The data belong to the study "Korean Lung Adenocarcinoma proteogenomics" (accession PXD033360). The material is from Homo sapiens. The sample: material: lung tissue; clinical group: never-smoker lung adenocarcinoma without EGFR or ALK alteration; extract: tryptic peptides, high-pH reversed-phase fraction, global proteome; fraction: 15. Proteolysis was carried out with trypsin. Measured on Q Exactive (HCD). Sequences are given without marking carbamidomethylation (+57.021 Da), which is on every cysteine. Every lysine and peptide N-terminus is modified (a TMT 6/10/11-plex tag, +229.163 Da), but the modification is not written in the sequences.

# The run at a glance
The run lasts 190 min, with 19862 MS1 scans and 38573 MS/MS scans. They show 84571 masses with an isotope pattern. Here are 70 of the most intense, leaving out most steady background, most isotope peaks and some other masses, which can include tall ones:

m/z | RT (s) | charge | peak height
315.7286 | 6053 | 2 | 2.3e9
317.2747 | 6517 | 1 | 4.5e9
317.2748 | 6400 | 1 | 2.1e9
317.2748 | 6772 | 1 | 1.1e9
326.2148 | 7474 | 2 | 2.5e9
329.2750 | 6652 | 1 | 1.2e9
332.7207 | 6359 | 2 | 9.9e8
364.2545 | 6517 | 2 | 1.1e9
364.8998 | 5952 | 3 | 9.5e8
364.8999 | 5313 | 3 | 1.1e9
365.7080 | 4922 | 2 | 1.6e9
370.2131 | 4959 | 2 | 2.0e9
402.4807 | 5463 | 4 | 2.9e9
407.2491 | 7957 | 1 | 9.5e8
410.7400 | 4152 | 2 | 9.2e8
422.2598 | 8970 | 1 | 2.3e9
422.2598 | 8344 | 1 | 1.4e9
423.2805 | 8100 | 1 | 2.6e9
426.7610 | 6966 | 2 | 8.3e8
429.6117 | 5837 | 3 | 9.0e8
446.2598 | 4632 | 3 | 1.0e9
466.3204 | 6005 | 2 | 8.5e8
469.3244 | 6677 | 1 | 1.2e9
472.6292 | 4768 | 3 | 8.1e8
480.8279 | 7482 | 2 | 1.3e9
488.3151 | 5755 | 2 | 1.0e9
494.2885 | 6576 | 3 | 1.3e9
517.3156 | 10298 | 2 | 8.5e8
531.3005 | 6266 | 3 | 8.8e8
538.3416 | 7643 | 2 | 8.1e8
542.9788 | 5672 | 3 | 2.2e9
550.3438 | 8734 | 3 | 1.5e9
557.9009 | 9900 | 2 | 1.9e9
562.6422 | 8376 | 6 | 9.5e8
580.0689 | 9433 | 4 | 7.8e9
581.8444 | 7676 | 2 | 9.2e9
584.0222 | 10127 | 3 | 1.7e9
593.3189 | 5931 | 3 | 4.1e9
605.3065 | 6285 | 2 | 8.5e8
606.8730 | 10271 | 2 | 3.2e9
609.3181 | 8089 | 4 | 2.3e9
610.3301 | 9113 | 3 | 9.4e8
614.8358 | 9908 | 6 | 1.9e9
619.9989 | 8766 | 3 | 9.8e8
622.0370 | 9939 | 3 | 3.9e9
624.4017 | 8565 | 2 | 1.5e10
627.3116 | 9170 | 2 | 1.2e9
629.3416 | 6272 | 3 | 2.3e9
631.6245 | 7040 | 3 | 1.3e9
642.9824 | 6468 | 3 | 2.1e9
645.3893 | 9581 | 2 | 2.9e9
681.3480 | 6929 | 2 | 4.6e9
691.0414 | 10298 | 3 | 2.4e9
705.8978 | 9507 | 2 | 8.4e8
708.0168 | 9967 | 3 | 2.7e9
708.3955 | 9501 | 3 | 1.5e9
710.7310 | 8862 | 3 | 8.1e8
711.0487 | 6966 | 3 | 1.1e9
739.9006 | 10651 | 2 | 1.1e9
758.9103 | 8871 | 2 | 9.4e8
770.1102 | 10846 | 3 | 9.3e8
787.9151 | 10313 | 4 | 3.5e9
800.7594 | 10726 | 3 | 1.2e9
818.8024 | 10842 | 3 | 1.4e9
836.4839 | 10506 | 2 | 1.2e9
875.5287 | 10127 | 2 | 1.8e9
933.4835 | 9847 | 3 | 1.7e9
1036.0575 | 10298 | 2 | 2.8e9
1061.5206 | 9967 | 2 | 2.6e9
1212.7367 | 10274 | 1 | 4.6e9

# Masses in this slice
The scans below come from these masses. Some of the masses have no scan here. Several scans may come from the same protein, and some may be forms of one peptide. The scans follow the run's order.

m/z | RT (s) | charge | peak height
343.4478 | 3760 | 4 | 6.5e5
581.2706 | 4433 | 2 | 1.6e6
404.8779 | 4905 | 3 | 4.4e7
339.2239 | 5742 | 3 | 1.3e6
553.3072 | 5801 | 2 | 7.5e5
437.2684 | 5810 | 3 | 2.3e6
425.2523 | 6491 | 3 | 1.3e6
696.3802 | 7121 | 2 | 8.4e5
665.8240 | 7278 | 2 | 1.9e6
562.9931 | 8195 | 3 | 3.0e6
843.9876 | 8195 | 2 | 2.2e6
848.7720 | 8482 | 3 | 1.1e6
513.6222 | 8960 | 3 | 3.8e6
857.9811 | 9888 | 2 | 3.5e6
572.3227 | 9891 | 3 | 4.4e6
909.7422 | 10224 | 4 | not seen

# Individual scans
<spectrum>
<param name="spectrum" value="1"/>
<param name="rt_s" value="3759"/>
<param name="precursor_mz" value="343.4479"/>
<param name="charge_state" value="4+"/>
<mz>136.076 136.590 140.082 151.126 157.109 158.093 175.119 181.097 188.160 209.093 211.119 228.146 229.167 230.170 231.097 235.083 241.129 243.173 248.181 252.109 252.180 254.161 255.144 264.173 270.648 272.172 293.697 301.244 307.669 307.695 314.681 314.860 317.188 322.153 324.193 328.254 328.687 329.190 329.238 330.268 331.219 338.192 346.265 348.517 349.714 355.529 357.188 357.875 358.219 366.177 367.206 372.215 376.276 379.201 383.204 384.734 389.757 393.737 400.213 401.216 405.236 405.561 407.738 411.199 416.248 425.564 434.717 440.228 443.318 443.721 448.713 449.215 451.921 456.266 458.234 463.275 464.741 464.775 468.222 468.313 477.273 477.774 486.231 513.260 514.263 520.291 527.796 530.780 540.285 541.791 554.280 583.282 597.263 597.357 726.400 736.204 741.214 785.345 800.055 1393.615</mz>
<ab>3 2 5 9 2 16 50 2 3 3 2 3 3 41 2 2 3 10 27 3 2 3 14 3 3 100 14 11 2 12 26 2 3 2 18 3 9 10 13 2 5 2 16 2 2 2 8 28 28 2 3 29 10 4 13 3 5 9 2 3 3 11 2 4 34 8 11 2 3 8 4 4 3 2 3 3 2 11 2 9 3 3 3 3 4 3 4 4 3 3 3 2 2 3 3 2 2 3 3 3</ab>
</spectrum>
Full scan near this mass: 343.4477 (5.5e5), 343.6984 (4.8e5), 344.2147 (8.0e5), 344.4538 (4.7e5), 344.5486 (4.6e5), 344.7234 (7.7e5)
Peak labels:
175.119,y1+ +R
272.172,y2+ +P
136.590,y2++
401.216,y3+ +E
314.681,y5++ +AR
379.201,y6++ +E
443.721,y7++ +E
329.238,b1+ +V
243.173,b2++ +R
307.695,b3++ +E
372.215,b4++ +E
407.738,b5++ +A
324.193,b6+++ +R
367.206,b7+++ +E
157.109,y1-H2O+
158.093,y1-NH3+
254.161,y2-H2O+
255.144,y2-NH3+
383.204,y3-H2O+
540.285,y4-NH3+
270.648,y4-NH3++
434.717,y7-H2O++
513.260,y8-NH3++
468.313,b2-NH3+
597.357,b3-NH3+
726.400,b4-NH3+
477.273,b6-NH3++
541.791,b7-NH3++
301.244,a1+
228.146,int(AR)
357.188,int(EAR)
486.231,int(REEA)
230.170,tag ion
477.774,b6-NH3++ M+1
Assignment: VREEAREPR
Certainty: 99%
Source protein: TPR and ankyrin repeat-containing protein 1 (TRANK1, O15050)

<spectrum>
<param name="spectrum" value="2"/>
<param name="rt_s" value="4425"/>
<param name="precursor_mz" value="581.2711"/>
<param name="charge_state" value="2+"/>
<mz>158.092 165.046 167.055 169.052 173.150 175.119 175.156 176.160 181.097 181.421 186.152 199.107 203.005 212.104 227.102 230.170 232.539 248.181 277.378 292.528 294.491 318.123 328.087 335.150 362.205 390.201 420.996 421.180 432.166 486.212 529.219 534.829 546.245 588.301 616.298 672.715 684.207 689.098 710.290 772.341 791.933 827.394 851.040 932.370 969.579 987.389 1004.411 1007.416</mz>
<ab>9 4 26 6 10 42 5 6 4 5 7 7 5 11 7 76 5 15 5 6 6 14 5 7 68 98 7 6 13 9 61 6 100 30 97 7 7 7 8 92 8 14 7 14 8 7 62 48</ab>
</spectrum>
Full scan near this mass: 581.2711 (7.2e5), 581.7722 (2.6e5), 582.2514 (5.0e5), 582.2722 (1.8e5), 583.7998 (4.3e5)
Peak labels:
175.119,y1+ +R
335.150,y2+ +C
546.245,y4+ +PN
772.341,y6+ +PE
390.201,b1+ +C
616.298,b3+ +PE
827.394,b5+ +PN
158.092,y1-NH3+
318.123,y2-NH3+
432.166,y3-NH3+
529.219,y4-NH3+
362.205,a1+
588.301,a3+
199.107,int(PE-CO)
212.104,int(PN)
227.102,int(PE)
230.170,tag ion
Assignment: CPEPNCR
Certainty: 80%
Source protein: E3 ubiquitin-protein ligase RNF31 (RNF31, Q96EP0), if the peptide is right

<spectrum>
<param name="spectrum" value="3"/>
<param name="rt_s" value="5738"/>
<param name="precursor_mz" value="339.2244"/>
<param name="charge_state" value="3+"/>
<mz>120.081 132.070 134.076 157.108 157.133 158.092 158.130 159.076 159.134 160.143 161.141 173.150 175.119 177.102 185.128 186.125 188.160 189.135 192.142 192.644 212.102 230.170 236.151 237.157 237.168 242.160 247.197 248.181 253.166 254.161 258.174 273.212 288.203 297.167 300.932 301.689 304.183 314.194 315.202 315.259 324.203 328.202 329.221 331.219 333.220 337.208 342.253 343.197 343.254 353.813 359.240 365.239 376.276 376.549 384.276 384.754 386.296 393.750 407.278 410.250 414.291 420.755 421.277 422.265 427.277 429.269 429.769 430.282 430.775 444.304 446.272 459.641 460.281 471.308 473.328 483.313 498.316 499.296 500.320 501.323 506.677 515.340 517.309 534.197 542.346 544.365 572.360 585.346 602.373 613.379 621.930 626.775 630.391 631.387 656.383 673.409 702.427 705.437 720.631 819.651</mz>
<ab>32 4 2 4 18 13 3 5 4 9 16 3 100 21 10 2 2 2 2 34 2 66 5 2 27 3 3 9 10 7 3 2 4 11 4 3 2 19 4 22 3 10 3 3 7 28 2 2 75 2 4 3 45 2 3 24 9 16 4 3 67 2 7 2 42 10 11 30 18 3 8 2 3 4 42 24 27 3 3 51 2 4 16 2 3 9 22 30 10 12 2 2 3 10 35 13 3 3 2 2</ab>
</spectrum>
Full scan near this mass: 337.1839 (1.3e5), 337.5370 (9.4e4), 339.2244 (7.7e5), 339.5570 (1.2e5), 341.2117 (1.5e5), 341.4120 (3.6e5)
Peak labels:
175.119,y1+ +R
331.219,y2+ +R
444.304,y3+ +L
515.340,y4+ +A
258.174,y4++
602.373,y5+ +S
301.689,y5++
673.409,y6+ +A
337.208,y6++
343.254,b1+ +L
414.291,b2+ +A
501.323,b3+ +S
572.360,b4+ +A
421.277,b6++ +LR
157.108,y1-H2O+
158.092,y1-NH3+
314.194,y2-NH3+
427.277,y3-NH3+
498.316,y4-NH3+
585.346,y5-NH3+
656.383,y6-NH3+
328.202,y6-H2O++
483.313,b3-H2O+
315.259,a1+
386.296,a2+
473.328,a3+
544.365,a4+
333.220,precursor-H2O+++
157.133,int(AL-CO)
159.076,int(AS)
185.128,int(AL)
343.197,int(ASAL)
230.170,tag ion
Assignment: LASALRR
Certainty: 99%
Source protein: E3 ubiquitin-protein ligase RNF31 (RNF31, Q96EP0) (or a close relative)

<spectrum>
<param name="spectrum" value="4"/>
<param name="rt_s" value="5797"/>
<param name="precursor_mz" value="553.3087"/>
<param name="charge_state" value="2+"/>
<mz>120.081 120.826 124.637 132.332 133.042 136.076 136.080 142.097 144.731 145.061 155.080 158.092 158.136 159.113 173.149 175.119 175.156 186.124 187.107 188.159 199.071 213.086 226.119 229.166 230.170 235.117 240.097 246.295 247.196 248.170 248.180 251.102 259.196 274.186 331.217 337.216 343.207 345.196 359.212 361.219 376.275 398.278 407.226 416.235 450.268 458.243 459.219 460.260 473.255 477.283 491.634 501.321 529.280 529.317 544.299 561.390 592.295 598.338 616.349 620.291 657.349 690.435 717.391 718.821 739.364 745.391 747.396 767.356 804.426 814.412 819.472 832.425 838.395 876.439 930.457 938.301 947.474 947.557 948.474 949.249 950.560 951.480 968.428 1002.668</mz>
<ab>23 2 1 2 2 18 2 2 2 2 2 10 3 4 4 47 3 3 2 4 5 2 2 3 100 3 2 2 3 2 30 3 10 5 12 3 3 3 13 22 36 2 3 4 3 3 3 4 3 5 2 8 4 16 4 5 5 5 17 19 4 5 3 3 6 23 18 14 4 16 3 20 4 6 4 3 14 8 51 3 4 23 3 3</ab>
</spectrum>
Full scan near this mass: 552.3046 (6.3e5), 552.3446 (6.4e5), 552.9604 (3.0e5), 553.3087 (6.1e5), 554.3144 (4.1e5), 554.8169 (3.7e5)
Peak labels:
175.119,y1+ +R
274.186,y2+ +V
361.219,y3+ +S
747.396,y7+
359.212,b1+ +E
416.235,b2+ +G
529.317,b3+ +L
616.349,b4+ +S
745.391,b5+ +E
832.425,b6+ +S
158.092,y1-NH3+
343.207,y3-H2O+
598.338,b4-H2O+
814.412,b6-H2O+
331.217,a1+
501.321,a3+
804.426,a6+
544.299,precursor-H2O++
230.170,tag ion
Assignment: EGLSESVR
Certainty: 99%
Source protein: Serine/threonine-protein kinase ULK3 (ULK3, Q6PHR2)

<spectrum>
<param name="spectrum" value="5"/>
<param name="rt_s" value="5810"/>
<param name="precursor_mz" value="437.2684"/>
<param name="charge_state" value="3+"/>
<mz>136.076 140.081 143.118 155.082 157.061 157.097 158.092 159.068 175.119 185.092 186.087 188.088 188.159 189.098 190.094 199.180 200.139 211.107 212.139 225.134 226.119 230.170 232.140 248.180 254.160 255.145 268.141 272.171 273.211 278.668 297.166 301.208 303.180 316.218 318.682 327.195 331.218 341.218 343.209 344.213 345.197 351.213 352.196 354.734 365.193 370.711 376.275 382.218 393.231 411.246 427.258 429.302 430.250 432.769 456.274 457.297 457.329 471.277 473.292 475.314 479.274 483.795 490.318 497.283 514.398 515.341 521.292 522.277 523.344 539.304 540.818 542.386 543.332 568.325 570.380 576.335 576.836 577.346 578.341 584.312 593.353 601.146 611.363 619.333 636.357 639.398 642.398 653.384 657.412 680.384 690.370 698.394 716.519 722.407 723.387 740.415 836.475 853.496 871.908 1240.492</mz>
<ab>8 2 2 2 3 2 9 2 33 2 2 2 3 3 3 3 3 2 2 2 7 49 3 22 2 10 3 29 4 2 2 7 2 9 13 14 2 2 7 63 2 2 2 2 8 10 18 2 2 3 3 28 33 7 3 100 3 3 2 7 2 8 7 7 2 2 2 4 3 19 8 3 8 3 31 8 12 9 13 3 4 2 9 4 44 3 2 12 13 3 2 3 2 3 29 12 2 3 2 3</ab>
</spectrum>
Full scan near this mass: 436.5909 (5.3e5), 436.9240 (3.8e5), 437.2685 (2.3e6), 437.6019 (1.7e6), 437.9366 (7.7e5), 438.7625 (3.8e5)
Peak labels:
175.119,y1+ +R
272.171,y2+ +P
278.668,y4++ +QR
653.384,y5+ +P
327.195,y5++
740.415,y6+ +S
370.711,y6++
853.496,y7+ +L
483.795,y8++ +L
344.213,b1+ +N
457.297,b2+ +L
570.380,b3+ +L
657.412,b4+ +S
158.092,y1-NH3+
254.160,y2-H2O+
255.145,y2-NH3+
411.246,y3-NH3+
539.304,y4-NH3+
636.357,y5-NH3+
318.682,y5-NH3++
722.407,y6-H2O+
723.387,y6-NH3+
836.475,y7-NH3+
639.398,b4-H2O+
316.218,a1+
429.302,a2+
542.386,a3+
157.097,int(SP-CO)
185.092,int(SP)
226.119,int(PQ)
382.218,int(PQR)
479.274,int(PQRP)
230.170,tag ion
Assignment: NLLSPQRPR
Certainty: 99%
Source protein: E3 ubiquitin-protein ligase RNF31 (RNF31, Q96EP0)

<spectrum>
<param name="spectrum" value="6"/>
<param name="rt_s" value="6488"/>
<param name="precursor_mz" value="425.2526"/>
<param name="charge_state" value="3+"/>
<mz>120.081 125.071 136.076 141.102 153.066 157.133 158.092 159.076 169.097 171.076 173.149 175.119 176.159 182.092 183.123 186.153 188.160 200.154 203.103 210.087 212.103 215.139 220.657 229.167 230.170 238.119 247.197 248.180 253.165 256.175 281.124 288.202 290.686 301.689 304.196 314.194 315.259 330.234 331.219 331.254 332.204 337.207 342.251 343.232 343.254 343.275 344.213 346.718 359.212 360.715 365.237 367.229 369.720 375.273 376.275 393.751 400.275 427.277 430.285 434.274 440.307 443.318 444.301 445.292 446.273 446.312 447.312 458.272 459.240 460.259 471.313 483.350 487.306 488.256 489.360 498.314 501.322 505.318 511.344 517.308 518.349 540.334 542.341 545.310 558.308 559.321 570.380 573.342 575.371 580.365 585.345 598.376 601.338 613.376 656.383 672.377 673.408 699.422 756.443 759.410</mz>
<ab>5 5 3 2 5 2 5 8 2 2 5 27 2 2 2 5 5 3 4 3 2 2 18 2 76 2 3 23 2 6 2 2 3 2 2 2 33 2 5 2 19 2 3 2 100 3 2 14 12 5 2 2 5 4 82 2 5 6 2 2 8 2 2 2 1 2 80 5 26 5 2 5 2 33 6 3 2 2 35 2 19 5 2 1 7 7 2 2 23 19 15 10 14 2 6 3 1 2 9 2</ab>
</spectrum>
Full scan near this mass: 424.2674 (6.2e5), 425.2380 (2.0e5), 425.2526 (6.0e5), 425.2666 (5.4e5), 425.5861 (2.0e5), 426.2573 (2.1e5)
Against scan 3, the neutral mass is about 258.08 Da heavier. The peaks in common include that scan's y1+, y2+, y3+, y5++, y6+ and y6++. Moved by the same mass: that scan's b1+ to 601.338 (b3+ here), b2+ to 672.377 (b4+ here), b3+ to 759.410 (b5+ here).
Peak labels:
175.119,y1+ +R
331.219,y2+ +R
444.301,y3+ +L
301.689,y5++ +SA
673.408,y6+ +A
337.207,y6++
393.751,y7++ +L
458.272,y8++ +E
359.212,b1+ +E
488.256,b2+ +E
601.338,b3+ +L
672.377,b4+ +A
759.410,b5+ +S
158.092,y1-NH3+
314.194,y2-NH3+
427.277,y3-NH3+
498.314,y4-NH3+
585.345,y5-NH3+
656.383,y6-NH3+
460.259,a2+
573.342,a3+
230.170,tag ion
Assignment: EELASALRR
Certainty: 99%
Source protein: E3 ubiquitin-protein ligase RNF31 (RNF31, Q96EP0)

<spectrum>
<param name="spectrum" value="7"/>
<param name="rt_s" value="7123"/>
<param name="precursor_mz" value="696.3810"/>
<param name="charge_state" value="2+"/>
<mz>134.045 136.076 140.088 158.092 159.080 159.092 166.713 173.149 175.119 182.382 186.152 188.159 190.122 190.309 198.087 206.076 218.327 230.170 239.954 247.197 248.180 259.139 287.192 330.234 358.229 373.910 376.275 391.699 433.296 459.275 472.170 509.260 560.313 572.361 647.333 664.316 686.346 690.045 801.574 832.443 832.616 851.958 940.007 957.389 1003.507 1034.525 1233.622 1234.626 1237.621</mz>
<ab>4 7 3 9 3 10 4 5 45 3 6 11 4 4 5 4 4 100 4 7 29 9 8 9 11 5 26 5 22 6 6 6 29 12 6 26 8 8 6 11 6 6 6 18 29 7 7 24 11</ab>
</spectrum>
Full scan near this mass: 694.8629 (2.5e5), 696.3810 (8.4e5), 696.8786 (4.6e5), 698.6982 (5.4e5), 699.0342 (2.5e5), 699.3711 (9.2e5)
Peak labels:
175.119,y1+ +R
560.313,y5+
1034.525,y9+
358.229,b1+ +Q
459.275,b2+ +T
572.361,b3+ +L
832.443,b5+ +ME
1003.507,b7+ +NG
158.092,y1-NH3+
259.139,y2-NH3+
509.260,y9-NH3++
330.234,a1+
230.170,tag ion
Assignment: QTLMENGITR
Certainty: 75%
Source protein: Phosphoinositide 3-kinase regulatory subunit 4 (PIK3R4, Q99570), if the peptide is right

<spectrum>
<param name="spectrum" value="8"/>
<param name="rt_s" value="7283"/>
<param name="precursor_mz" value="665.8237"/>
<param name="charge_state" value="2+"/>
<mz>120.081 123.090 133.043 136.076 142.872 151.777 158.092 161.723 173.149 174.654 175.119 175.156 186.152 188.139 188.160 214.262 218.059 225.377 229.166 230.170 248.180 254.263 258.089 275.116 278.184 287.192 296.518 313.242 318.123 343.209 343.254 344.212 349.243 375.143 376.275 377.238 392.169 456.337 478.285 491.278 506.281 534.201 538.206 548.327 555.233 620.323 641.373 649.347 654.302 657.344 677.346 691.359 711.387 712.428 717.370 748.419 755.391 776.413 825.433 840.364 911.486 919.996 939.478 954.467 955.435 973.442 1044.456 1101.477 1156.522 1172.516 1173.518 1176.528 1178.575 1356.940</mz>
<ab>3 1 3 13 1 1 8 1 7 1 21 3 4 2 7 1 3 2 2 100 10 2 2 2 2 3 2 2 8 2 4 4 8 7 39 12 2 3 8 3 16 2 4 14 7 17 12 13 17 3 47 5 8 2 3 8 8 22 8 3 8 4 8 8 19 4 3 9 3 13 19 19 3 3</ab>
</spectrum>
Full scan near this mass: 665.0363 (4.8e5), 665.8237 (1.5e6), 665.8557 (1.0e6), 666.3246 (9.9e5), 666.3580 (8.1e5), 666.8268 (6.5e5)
Peak labels:
175.119,y1+ +R
392.169,y3+ +GC
555.233,y4+ +Y
654.302,y5+ +V
840.364,y7+ +GE
1044.456,y9+ +GF
287.192,b1+ +G
344.212,b2+ +G
491.278,b3+ +F
677.346,b5+ +GE
776.413,b6+ +V
939.478,b7+ +Y
1156.522,b9+ +GC
158.092,y1-NH3+
318.123,y2-NH3+
375.143,y3-NH3+
538.206,y4-NH3+
649.347,a5+
748.419,a6+
911.486,a7+
120.081,imm(F)
133.043,imm(C(cam))
136.076,imm(Y)
230.170,tag ion
Assignment: GGFGEVYGCR
Certainty: 99%
Source protein: Beta-adrenergic receptor kinase 1 (GRK2, P25098) (or a close relative)

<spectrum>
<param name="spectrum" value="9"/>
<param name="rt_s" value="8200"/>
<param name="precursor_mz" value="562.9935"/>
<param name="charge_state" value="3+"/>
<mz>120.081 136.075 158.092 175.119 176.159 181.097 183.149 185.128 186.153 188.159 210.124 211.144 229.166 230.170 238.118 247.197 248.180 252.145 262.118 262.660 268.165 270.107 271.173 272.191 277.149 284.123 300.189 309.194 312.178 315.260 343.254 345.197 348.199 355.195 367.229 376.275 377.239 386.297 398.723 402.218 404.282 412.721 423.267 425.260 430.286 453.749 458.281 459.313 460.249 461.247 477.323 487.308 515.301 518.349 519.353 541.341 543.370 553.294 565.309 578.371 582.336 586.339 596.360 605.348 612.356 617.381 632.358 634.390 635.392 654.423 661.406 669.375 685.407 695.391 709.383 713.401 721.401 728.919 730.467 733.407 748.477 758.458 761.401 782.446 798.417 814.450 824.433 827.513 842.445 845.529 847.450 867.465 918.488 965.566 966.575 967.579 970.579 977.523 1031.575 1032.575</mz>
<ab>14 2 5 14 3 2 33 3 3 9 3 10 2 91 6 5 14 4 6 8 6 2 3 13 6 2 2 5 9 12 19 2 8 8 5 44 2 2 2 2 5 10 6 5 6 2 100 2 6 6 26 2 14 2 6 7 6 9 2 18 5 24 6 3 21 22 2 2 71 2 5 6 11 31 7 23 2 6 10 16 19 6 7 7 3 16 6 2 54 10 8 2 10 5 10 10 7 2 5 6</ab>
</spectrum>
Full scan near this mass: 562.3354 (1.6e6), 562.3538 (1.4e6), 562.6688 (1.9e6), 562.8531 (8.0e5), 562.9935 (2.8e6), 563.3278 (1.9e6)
Peak labels:
376.275,y1+ +K
477.323,y2+ +T
578.371,y3+ +T
635.392,y4+ +G
748.477,y5+ +L
845.529,y6+ +P
423.267,y6++
343.254,b1+ +L
458.281,b2+ +D
612.356,b4+ +PG
713.401,b5+ +T
842.445,b6+ +E
459.313,y2-H2O+
617.381,y4-H2O+
309.194,y4-H2O++
730.467,y5-H2O+
827.513,y6-H2O+
695.391,b5-H2O+
824.433,b6-H2O+
315.260,a1+
430.286,a2+
685.407,a5+
814.450,a6+
183.149,int(PL-CO)
211.144,int(PL)
268.165,int(PLG)
270.107,int(DPG)
230.170,tag ion
Assignment: LDPGTEPLGTTK
Certainty: 99%
Source protein: Testis-expressed protein 264 (TEX264, Q9Y6I9)

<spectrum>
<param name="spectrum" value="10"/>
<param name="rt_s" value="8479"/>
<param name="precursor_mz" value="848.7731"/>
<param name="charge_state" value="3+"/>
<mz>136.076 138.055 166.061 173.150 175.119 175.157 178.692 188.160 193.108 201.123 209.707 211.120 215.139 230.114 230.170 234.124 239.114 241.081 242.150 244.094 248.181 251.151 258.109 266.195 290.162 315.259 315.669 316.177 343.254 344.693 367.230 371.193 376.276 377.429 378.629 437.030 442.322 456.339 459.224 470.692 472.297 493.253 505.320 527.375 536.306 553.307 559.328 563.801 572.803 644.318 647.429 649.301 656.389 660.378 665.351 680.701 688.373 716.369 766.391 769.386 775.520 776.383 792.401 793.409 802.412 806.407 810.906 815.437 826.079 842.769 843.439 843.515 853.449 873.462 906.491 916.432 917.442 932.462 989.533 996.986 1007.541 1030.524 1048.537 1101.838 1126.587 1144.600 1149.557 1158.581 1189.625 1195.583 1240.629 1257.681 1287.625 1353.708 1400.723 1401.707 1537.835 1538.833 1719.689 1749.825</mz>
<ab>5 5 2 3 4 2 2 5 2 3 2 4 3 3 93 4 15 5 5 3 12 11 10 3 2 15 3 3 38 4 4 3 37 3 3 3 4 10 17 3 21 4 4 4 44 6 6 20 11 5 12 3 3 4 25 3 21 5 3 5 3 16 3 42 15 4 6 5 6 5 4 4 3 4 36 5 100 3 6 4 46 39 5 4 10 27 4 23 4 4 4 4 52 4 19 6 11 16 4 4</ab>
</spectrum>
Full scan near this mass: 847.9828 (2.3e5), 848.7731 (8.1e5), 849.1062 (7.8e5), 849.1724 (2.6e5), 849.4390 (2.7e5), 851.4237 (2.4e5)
Peak labels:
376.276,y1+ +K
536.306,y2+ +C
665.351,y3+ +E
793.409,y4+ +Q
906.491,y5+ +I
1007.541,y6+ +T
1144.600,y7+ +H
572.803,y7++
1257.681,y8+ +I
343.254,b1+ +L
472.297,b2+ +E
559.328,b3+ +S
688.373,b4+ +E
802.412,b5+ +N
917.442,b6+ +D
1030.524,b7+ +L
1158.581,b8+ +Q
1287.625,b9+ +E
1400.723,b10+ +I
769.386,b11++ +H
776.383,y4-NH3+
989.533,y6-H2O+
1126.587,y7-H2O+
563.801,y7-H2O++
810.906,b12-H2O++
315.259,a1+
660.378,a4+
842.769,precursor-H2O+++
211.120,int(HT-CO)
215.139,int(TI)
230.114,int(QE-CO)
239.114,int(HT)
242.150,int(LQ)
244.094,int(EN)
251.151,int(IH)
258.109,int(QE)
371.193,int(LQE)
230.170,tag ion
Assignment: LESENDLQEIHTIQECK
Certainty: 99%
Source protein: Histone-lysine N-methyltransferase MECOM (MECOM, Q03112)

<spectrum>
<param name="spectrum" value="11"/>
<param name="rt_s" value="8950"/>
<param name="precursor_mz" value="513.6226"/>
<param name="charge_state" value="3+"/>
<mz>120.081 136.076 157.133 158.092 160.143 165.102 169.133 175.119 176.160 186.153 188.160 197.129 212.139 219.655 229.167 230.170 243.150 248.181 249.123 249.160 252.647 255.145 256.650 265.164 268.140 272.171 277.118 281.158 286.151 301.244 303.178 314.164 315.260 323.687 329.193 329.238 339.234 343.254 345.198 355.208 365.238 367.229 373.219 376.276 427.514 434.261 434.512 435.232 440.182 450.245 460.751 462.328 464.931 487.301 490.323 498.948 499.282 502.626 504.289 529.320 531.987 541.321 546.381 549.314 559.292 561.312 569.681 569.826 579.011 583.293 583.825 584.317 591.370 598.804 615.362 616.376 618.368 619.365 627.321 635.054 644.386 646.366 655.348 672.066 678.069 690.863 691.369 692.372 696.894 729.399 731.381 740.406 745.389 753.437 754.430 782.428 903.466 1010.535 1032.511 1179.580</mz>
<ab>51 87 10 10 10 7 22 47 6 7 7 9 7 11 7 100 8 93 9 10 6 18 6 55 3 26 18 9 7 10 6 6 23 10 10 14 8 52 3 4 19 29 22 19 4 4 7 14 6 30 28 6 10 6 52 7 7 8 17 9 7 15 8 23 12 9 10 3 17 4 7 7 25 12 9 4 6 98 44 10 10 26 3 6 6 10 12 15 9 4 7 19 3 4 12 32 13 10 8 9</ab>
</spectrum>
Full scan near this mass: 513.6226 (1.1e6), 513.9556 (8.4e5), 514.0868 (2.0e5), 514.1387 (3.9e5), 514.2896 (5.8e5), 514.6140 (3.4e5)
Peak labels:
175.119,y1+ +R
272.171,y2+ +P
373.219,y3+ +T
529.320,y4+ +R
265.164,y4++
460.751,y7++ +YLD
598.804,y9++ +FE
343.254,b1+ +I
490.323,b2+ +F
619.365,b3+ +E
782.428,b4+ +Y
1010.535,b6+ +LD
583.825,b7++ +R
158.092,y1-NH3+
255.145,y2-NH3+
355.208,y3-H2O+
256.650,y4-NH3++
627.321,y5-NH3+
314.164,y5-NH3++
740.406,y6-NH3+
903.466,y7-NH3+
1032.511,y8-NH3+
1179.580,y9-NH3+
315.260,a1+
462.328,a2+
591.370,a3+
754.430,a4+
249.123,int(FE-CO)
277.118,int(FE)
440.182,int(FEY)
120.081,imm(F)
136.076,imm(Y)
230.170,tag ion
Assignment: IFEYLDRTPR
Certainty: 99%
Source protein: Antigen peptide transporter 1 (TAP1, Q03518)

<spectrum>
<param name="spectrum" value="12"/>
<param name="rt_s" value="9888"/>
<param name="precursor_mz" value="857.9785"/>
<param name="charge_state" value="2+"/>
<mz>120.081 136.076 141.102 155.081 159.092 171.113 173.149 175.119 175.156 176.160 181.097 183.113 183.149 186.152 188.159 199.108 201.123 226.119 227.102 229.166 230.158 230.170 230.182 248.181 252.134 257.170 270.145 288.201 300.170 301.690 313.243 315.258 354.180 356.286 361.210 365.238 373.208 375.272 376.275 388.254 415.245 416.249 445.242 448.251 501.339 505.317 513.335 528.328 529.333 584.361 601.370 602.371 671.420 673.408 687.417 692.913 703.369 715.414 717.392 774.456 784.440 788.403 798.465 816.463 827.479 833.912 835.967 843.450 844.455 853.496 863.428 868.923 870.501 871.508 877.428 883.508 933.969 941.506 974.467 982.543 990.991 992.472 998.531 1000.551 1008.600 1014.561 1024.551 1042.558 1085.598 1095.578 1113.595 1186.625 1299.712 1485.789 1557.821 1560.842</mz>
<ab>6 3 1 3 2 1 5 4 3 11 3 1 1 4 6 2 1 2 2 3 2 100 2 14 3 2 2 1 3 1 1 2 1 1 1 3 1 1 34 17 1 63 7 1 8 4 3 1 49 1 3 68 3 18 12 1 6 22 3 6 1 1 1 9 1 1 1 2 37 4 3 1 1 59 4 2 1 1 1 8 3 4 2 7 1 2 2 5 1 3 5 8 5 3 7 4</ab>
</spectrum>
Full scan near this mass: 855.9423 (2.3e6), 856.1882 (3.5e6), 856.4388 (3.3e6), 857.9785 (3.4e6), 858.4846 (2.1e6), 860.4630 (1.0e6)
Peak labels:
376.275,y1+ +K
505.317,y2+ +E
602.371,y3+ +P
673.408,y4+ +A
774.456,y5+ +T
871.508,y6+ +P
1000.551,y7+ +E
1186.625,y8+ +W
1299.712,y9+ +L
416.249,b1+ +W
529.333,b2+ +L
715.414,b3+ +W
844.455,b4+ +E
941.506,b5+ +P
1042.558,b6+ +T
1113.595,b7+ +A
584.361,y3-H2O+
853.496,y6-H2O+
982.543,y7-H2O+
1024.551,b6-H2O+
1095.578,b7-H2O+
388.254,a1+
501.339,a2+
687.417,a3+
816.463,a4+
1014.561,a6+
1085.598,a7+
171.113,int(PT-CO)
181.097,int(PT-H2O)
199.108,int(PT)
227.102,int(EP)
252.134,int(PTA-H2O)
270.145,int(PTA)
300.170,int(LW)
159.092,imm(W)
230.170,tag ion
Assignment: WLWEPTAPEK
Certainty: 99%
Source protein: Testis-expressed protein 264 (TEX264, Q9Y6I9)

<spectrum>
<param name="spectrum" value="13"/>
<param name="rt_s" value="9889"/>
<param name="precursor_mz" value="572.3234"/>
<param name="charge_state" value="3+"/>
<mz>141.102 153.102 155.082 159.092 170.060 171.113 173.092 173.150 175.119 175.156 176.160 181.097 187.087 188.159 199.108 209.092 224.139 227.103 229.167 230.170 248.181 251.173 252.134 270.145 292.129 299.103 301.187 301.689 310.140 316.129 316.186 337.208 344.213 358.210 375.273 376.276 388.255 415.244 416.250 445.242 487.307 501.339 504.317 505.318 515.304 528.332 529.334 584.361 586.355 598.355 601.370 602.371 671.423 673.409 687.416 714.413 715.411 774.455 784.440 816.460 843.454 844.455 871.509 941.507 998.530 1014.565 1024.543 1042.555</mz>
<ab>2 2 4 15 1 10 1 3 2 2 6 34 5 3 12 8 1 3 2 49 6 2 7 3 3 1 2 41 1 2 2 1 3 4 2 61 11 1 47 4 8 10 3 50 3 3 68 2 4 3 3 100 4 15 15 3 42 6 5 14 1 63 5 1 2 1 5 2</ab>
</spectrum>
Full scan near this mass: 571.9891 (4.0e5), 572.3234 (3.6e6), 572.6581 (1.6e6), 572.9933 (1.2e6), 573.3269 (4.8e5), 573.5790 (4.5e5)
The same neutral mass as scan 12, at another charge and at about the same time. Shared peaks include that scan's b5+, b6+, y1+, y2+, y3+, y4+, y5+ and y6+.
Peak labels:
376.276,y1+ +K
505.318,y2+ +E
602.371,y3+ +P
301.689,y3++
673.409,y4+ +A
337.208,y4++
774.455,y5+ +T
871.509,y6+ +P
416.250,b1+ +W
529.334,b2+ +L
715.411,b3+ +W
844.455,b4+ +E
941.507,b5+ +P
1042.555,b6+ +T
487.307,y2-H2O+
584.361,y3-H2O+
1024.543,b6-H2O+
388.255,a1+
501.339,a2+
687.416,a3+
816.460,a4+
1014.565,a6+
155.082,int(TA-H2O)
171.113,int(PT-CO)
173.092,int(TA)
181.097,int(PT-H2O)
199.108,int(PT)
209.092,int(EP-H2O)
227.103,int(EP)
252.134,int(PTA-H2O)
270.145,int(PTA)
316.129,int(WE)
159.092,imm(W)
230.170,tag ion
Assignment: WLWEPTAPEK
Certainty: 99%
Source protein: Testis-expressed protein 264 (TEX264, Q9Y6I9)

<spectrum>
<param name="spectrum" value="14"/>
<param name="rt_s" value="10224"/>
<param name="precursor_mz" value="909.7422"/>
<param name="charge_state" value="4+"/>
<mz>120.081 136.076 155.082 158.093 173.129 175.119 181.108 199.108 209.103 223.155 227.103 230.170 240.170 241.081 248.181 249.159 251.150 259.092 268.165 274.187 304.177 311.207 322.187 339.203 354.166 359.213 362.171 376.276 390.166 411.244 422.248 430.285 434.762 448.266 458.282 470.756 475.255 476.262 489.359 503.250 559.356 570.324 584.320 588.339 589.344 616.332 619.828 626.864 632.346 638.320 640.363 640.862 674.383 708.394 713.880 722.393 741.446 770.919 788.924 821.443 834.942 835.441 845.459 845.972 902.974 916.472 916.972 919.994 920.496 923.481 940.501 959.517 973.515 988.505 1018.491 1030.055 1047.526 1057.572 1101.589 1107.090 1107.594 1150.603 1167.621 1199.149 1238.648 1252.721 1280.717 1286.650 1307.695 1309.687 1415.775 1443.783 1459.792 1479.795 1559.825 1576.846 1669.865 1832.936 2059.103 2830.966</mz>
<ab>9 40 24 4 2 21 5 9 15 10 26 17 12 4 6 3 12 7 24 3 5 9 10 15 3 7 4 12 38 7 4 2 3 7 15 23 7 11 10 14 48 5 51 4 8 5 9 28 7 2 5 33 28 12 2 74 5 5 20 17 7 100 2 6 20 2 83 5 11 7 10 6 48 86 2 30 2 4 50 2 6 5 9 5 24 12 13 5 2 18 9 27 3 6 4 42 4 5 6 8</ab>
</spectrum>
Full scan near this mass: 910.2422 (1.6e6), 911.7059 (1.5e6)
Peak labels:
175.119,y1+ +R
274.187,y2+ +V
559.356,y5+ +ATI
674.383,y6+ +D
988.505,y9+ +AQD
1101.589,y10+ +L
1238.648,y11+ +H
619.828,y11++
1309.687,y12+ +A
1479.795,y14+ +GI
1576.846,y15+ +P
788.924,y15++
359.213,b1+ +E
458.282,b2+ +V
940.501,b6+
470.756,b6++
584.320,b8++ +IN
1280.717,b9+ +I
640.862,b9++
1443.783,b10+ +Y
722.393,b10++
770.919,b11++ +P
1669.865,b12+ +E
835.441,b12++
1832.936,b13+ +Y
916.972,b13++
973.515,b14++ +I
2059.103,b15+ +L
1030.055,b15++
1107.090,b17++ +PG
1199.149,b19++ +IA
158.093,y1-NH3+
1559.825,y15-NH3+
923.481,b6-NH3+
1150.603,b8-NH3+
632.346,b9-NH3++
713.880,b10-NH3++
430.285,a2+
1252.721,a9+
1415.775,a10+
155.082,int(PG)
181.108,int(AH-CO)
199.108,int(PE-CO)
209.103,int(AH)
223.155,int(HL-CO)
227.103,int(PE)
251.150,int(HL)
268.165,int(LPG)
322.187,int(IAH)
339.203,int(PGIA)
390.166,int(YPE)
476.262,int(PGIAH)
503.250,int(IYPE)
589.344,int(PGIAHL)
616.332,int(PEYIL)
136.076,imm(Y)
230.170,tag ion
1107.594,b17++ M+1
Assignment: EVPRNDINIYPEYILPGIAHLAQDDATIVR as its M+1 isotope
Certainty: 99%
Source protein: Phosphoinositide 3-kinase regulatory subunit 4 (PIK3R4, Q99570)

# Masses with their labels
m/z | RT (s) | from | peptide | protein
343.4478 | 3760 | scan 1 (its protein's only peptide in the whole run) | VREEAREPR | TRANK1 (rests on one peptide)
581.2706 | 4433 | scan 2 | CPEPNCR (uncertain) | RNF31, if the peptide is right
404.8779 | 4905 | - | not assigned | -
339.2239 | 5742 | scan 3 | LASALRR | RNF31 (or a close relative)
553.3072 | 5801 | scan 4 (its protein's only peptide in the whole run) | EGLSESVR | ULK3 (rests on one peptide)
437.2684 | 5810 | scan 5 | NLLSPQRPR | RNF31
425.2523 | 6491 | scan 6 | EELASALRR | RNF31
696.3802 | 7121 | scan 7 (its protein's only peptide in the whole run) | QTLMENGITR (uncertain) | PIK3R4, if the peptide is right (rests on one peptide)
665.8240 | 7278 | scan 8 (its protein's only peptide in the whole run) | GGFGEVYGCR | GRK2 (or a close relative) (rests on one peptide)
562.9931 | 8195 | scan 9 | LDPGTEPLGTTK | TEX264
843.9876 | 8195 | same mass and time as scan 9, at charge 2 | LDPGTEPLGTTK | TEX264
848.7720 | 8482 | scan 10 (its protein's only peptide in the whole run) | LESENDLQEIHTIQECK | MECOM (rests on one peptide)
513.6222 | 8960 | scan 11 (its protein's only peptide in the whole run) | IFEYLDRTPR | TAP1 (rests on one peptide)
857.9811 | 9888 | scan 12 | WLWEPTAPEK | TEX264
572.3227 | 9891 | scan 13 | WLWEPTAPEK | TEX264
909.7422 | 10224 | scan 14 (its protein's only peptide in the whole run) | EVPRNDINIYPEYILPGIAHLAQDDATIVR as its M+1 isotope | PIK3R4 (rests on one peptide)

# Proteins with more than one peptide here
- Scans 3, 5 and 6: 3 peptides of E3 ubiquitin-protein ligase RNF31 (RNF31, Q96EP0). These scans cover residues 15-23 and 85-93 of its 1072 residues. 1 of the peptides could also come from a close relative. Scan 2 may belong here too.
- Scans 9, 12 and 13: 2 peptides of Testis-expressed protein 264 (TEX264, Q9Y6I9). These scans cover residues 289-310 of its 313 residues.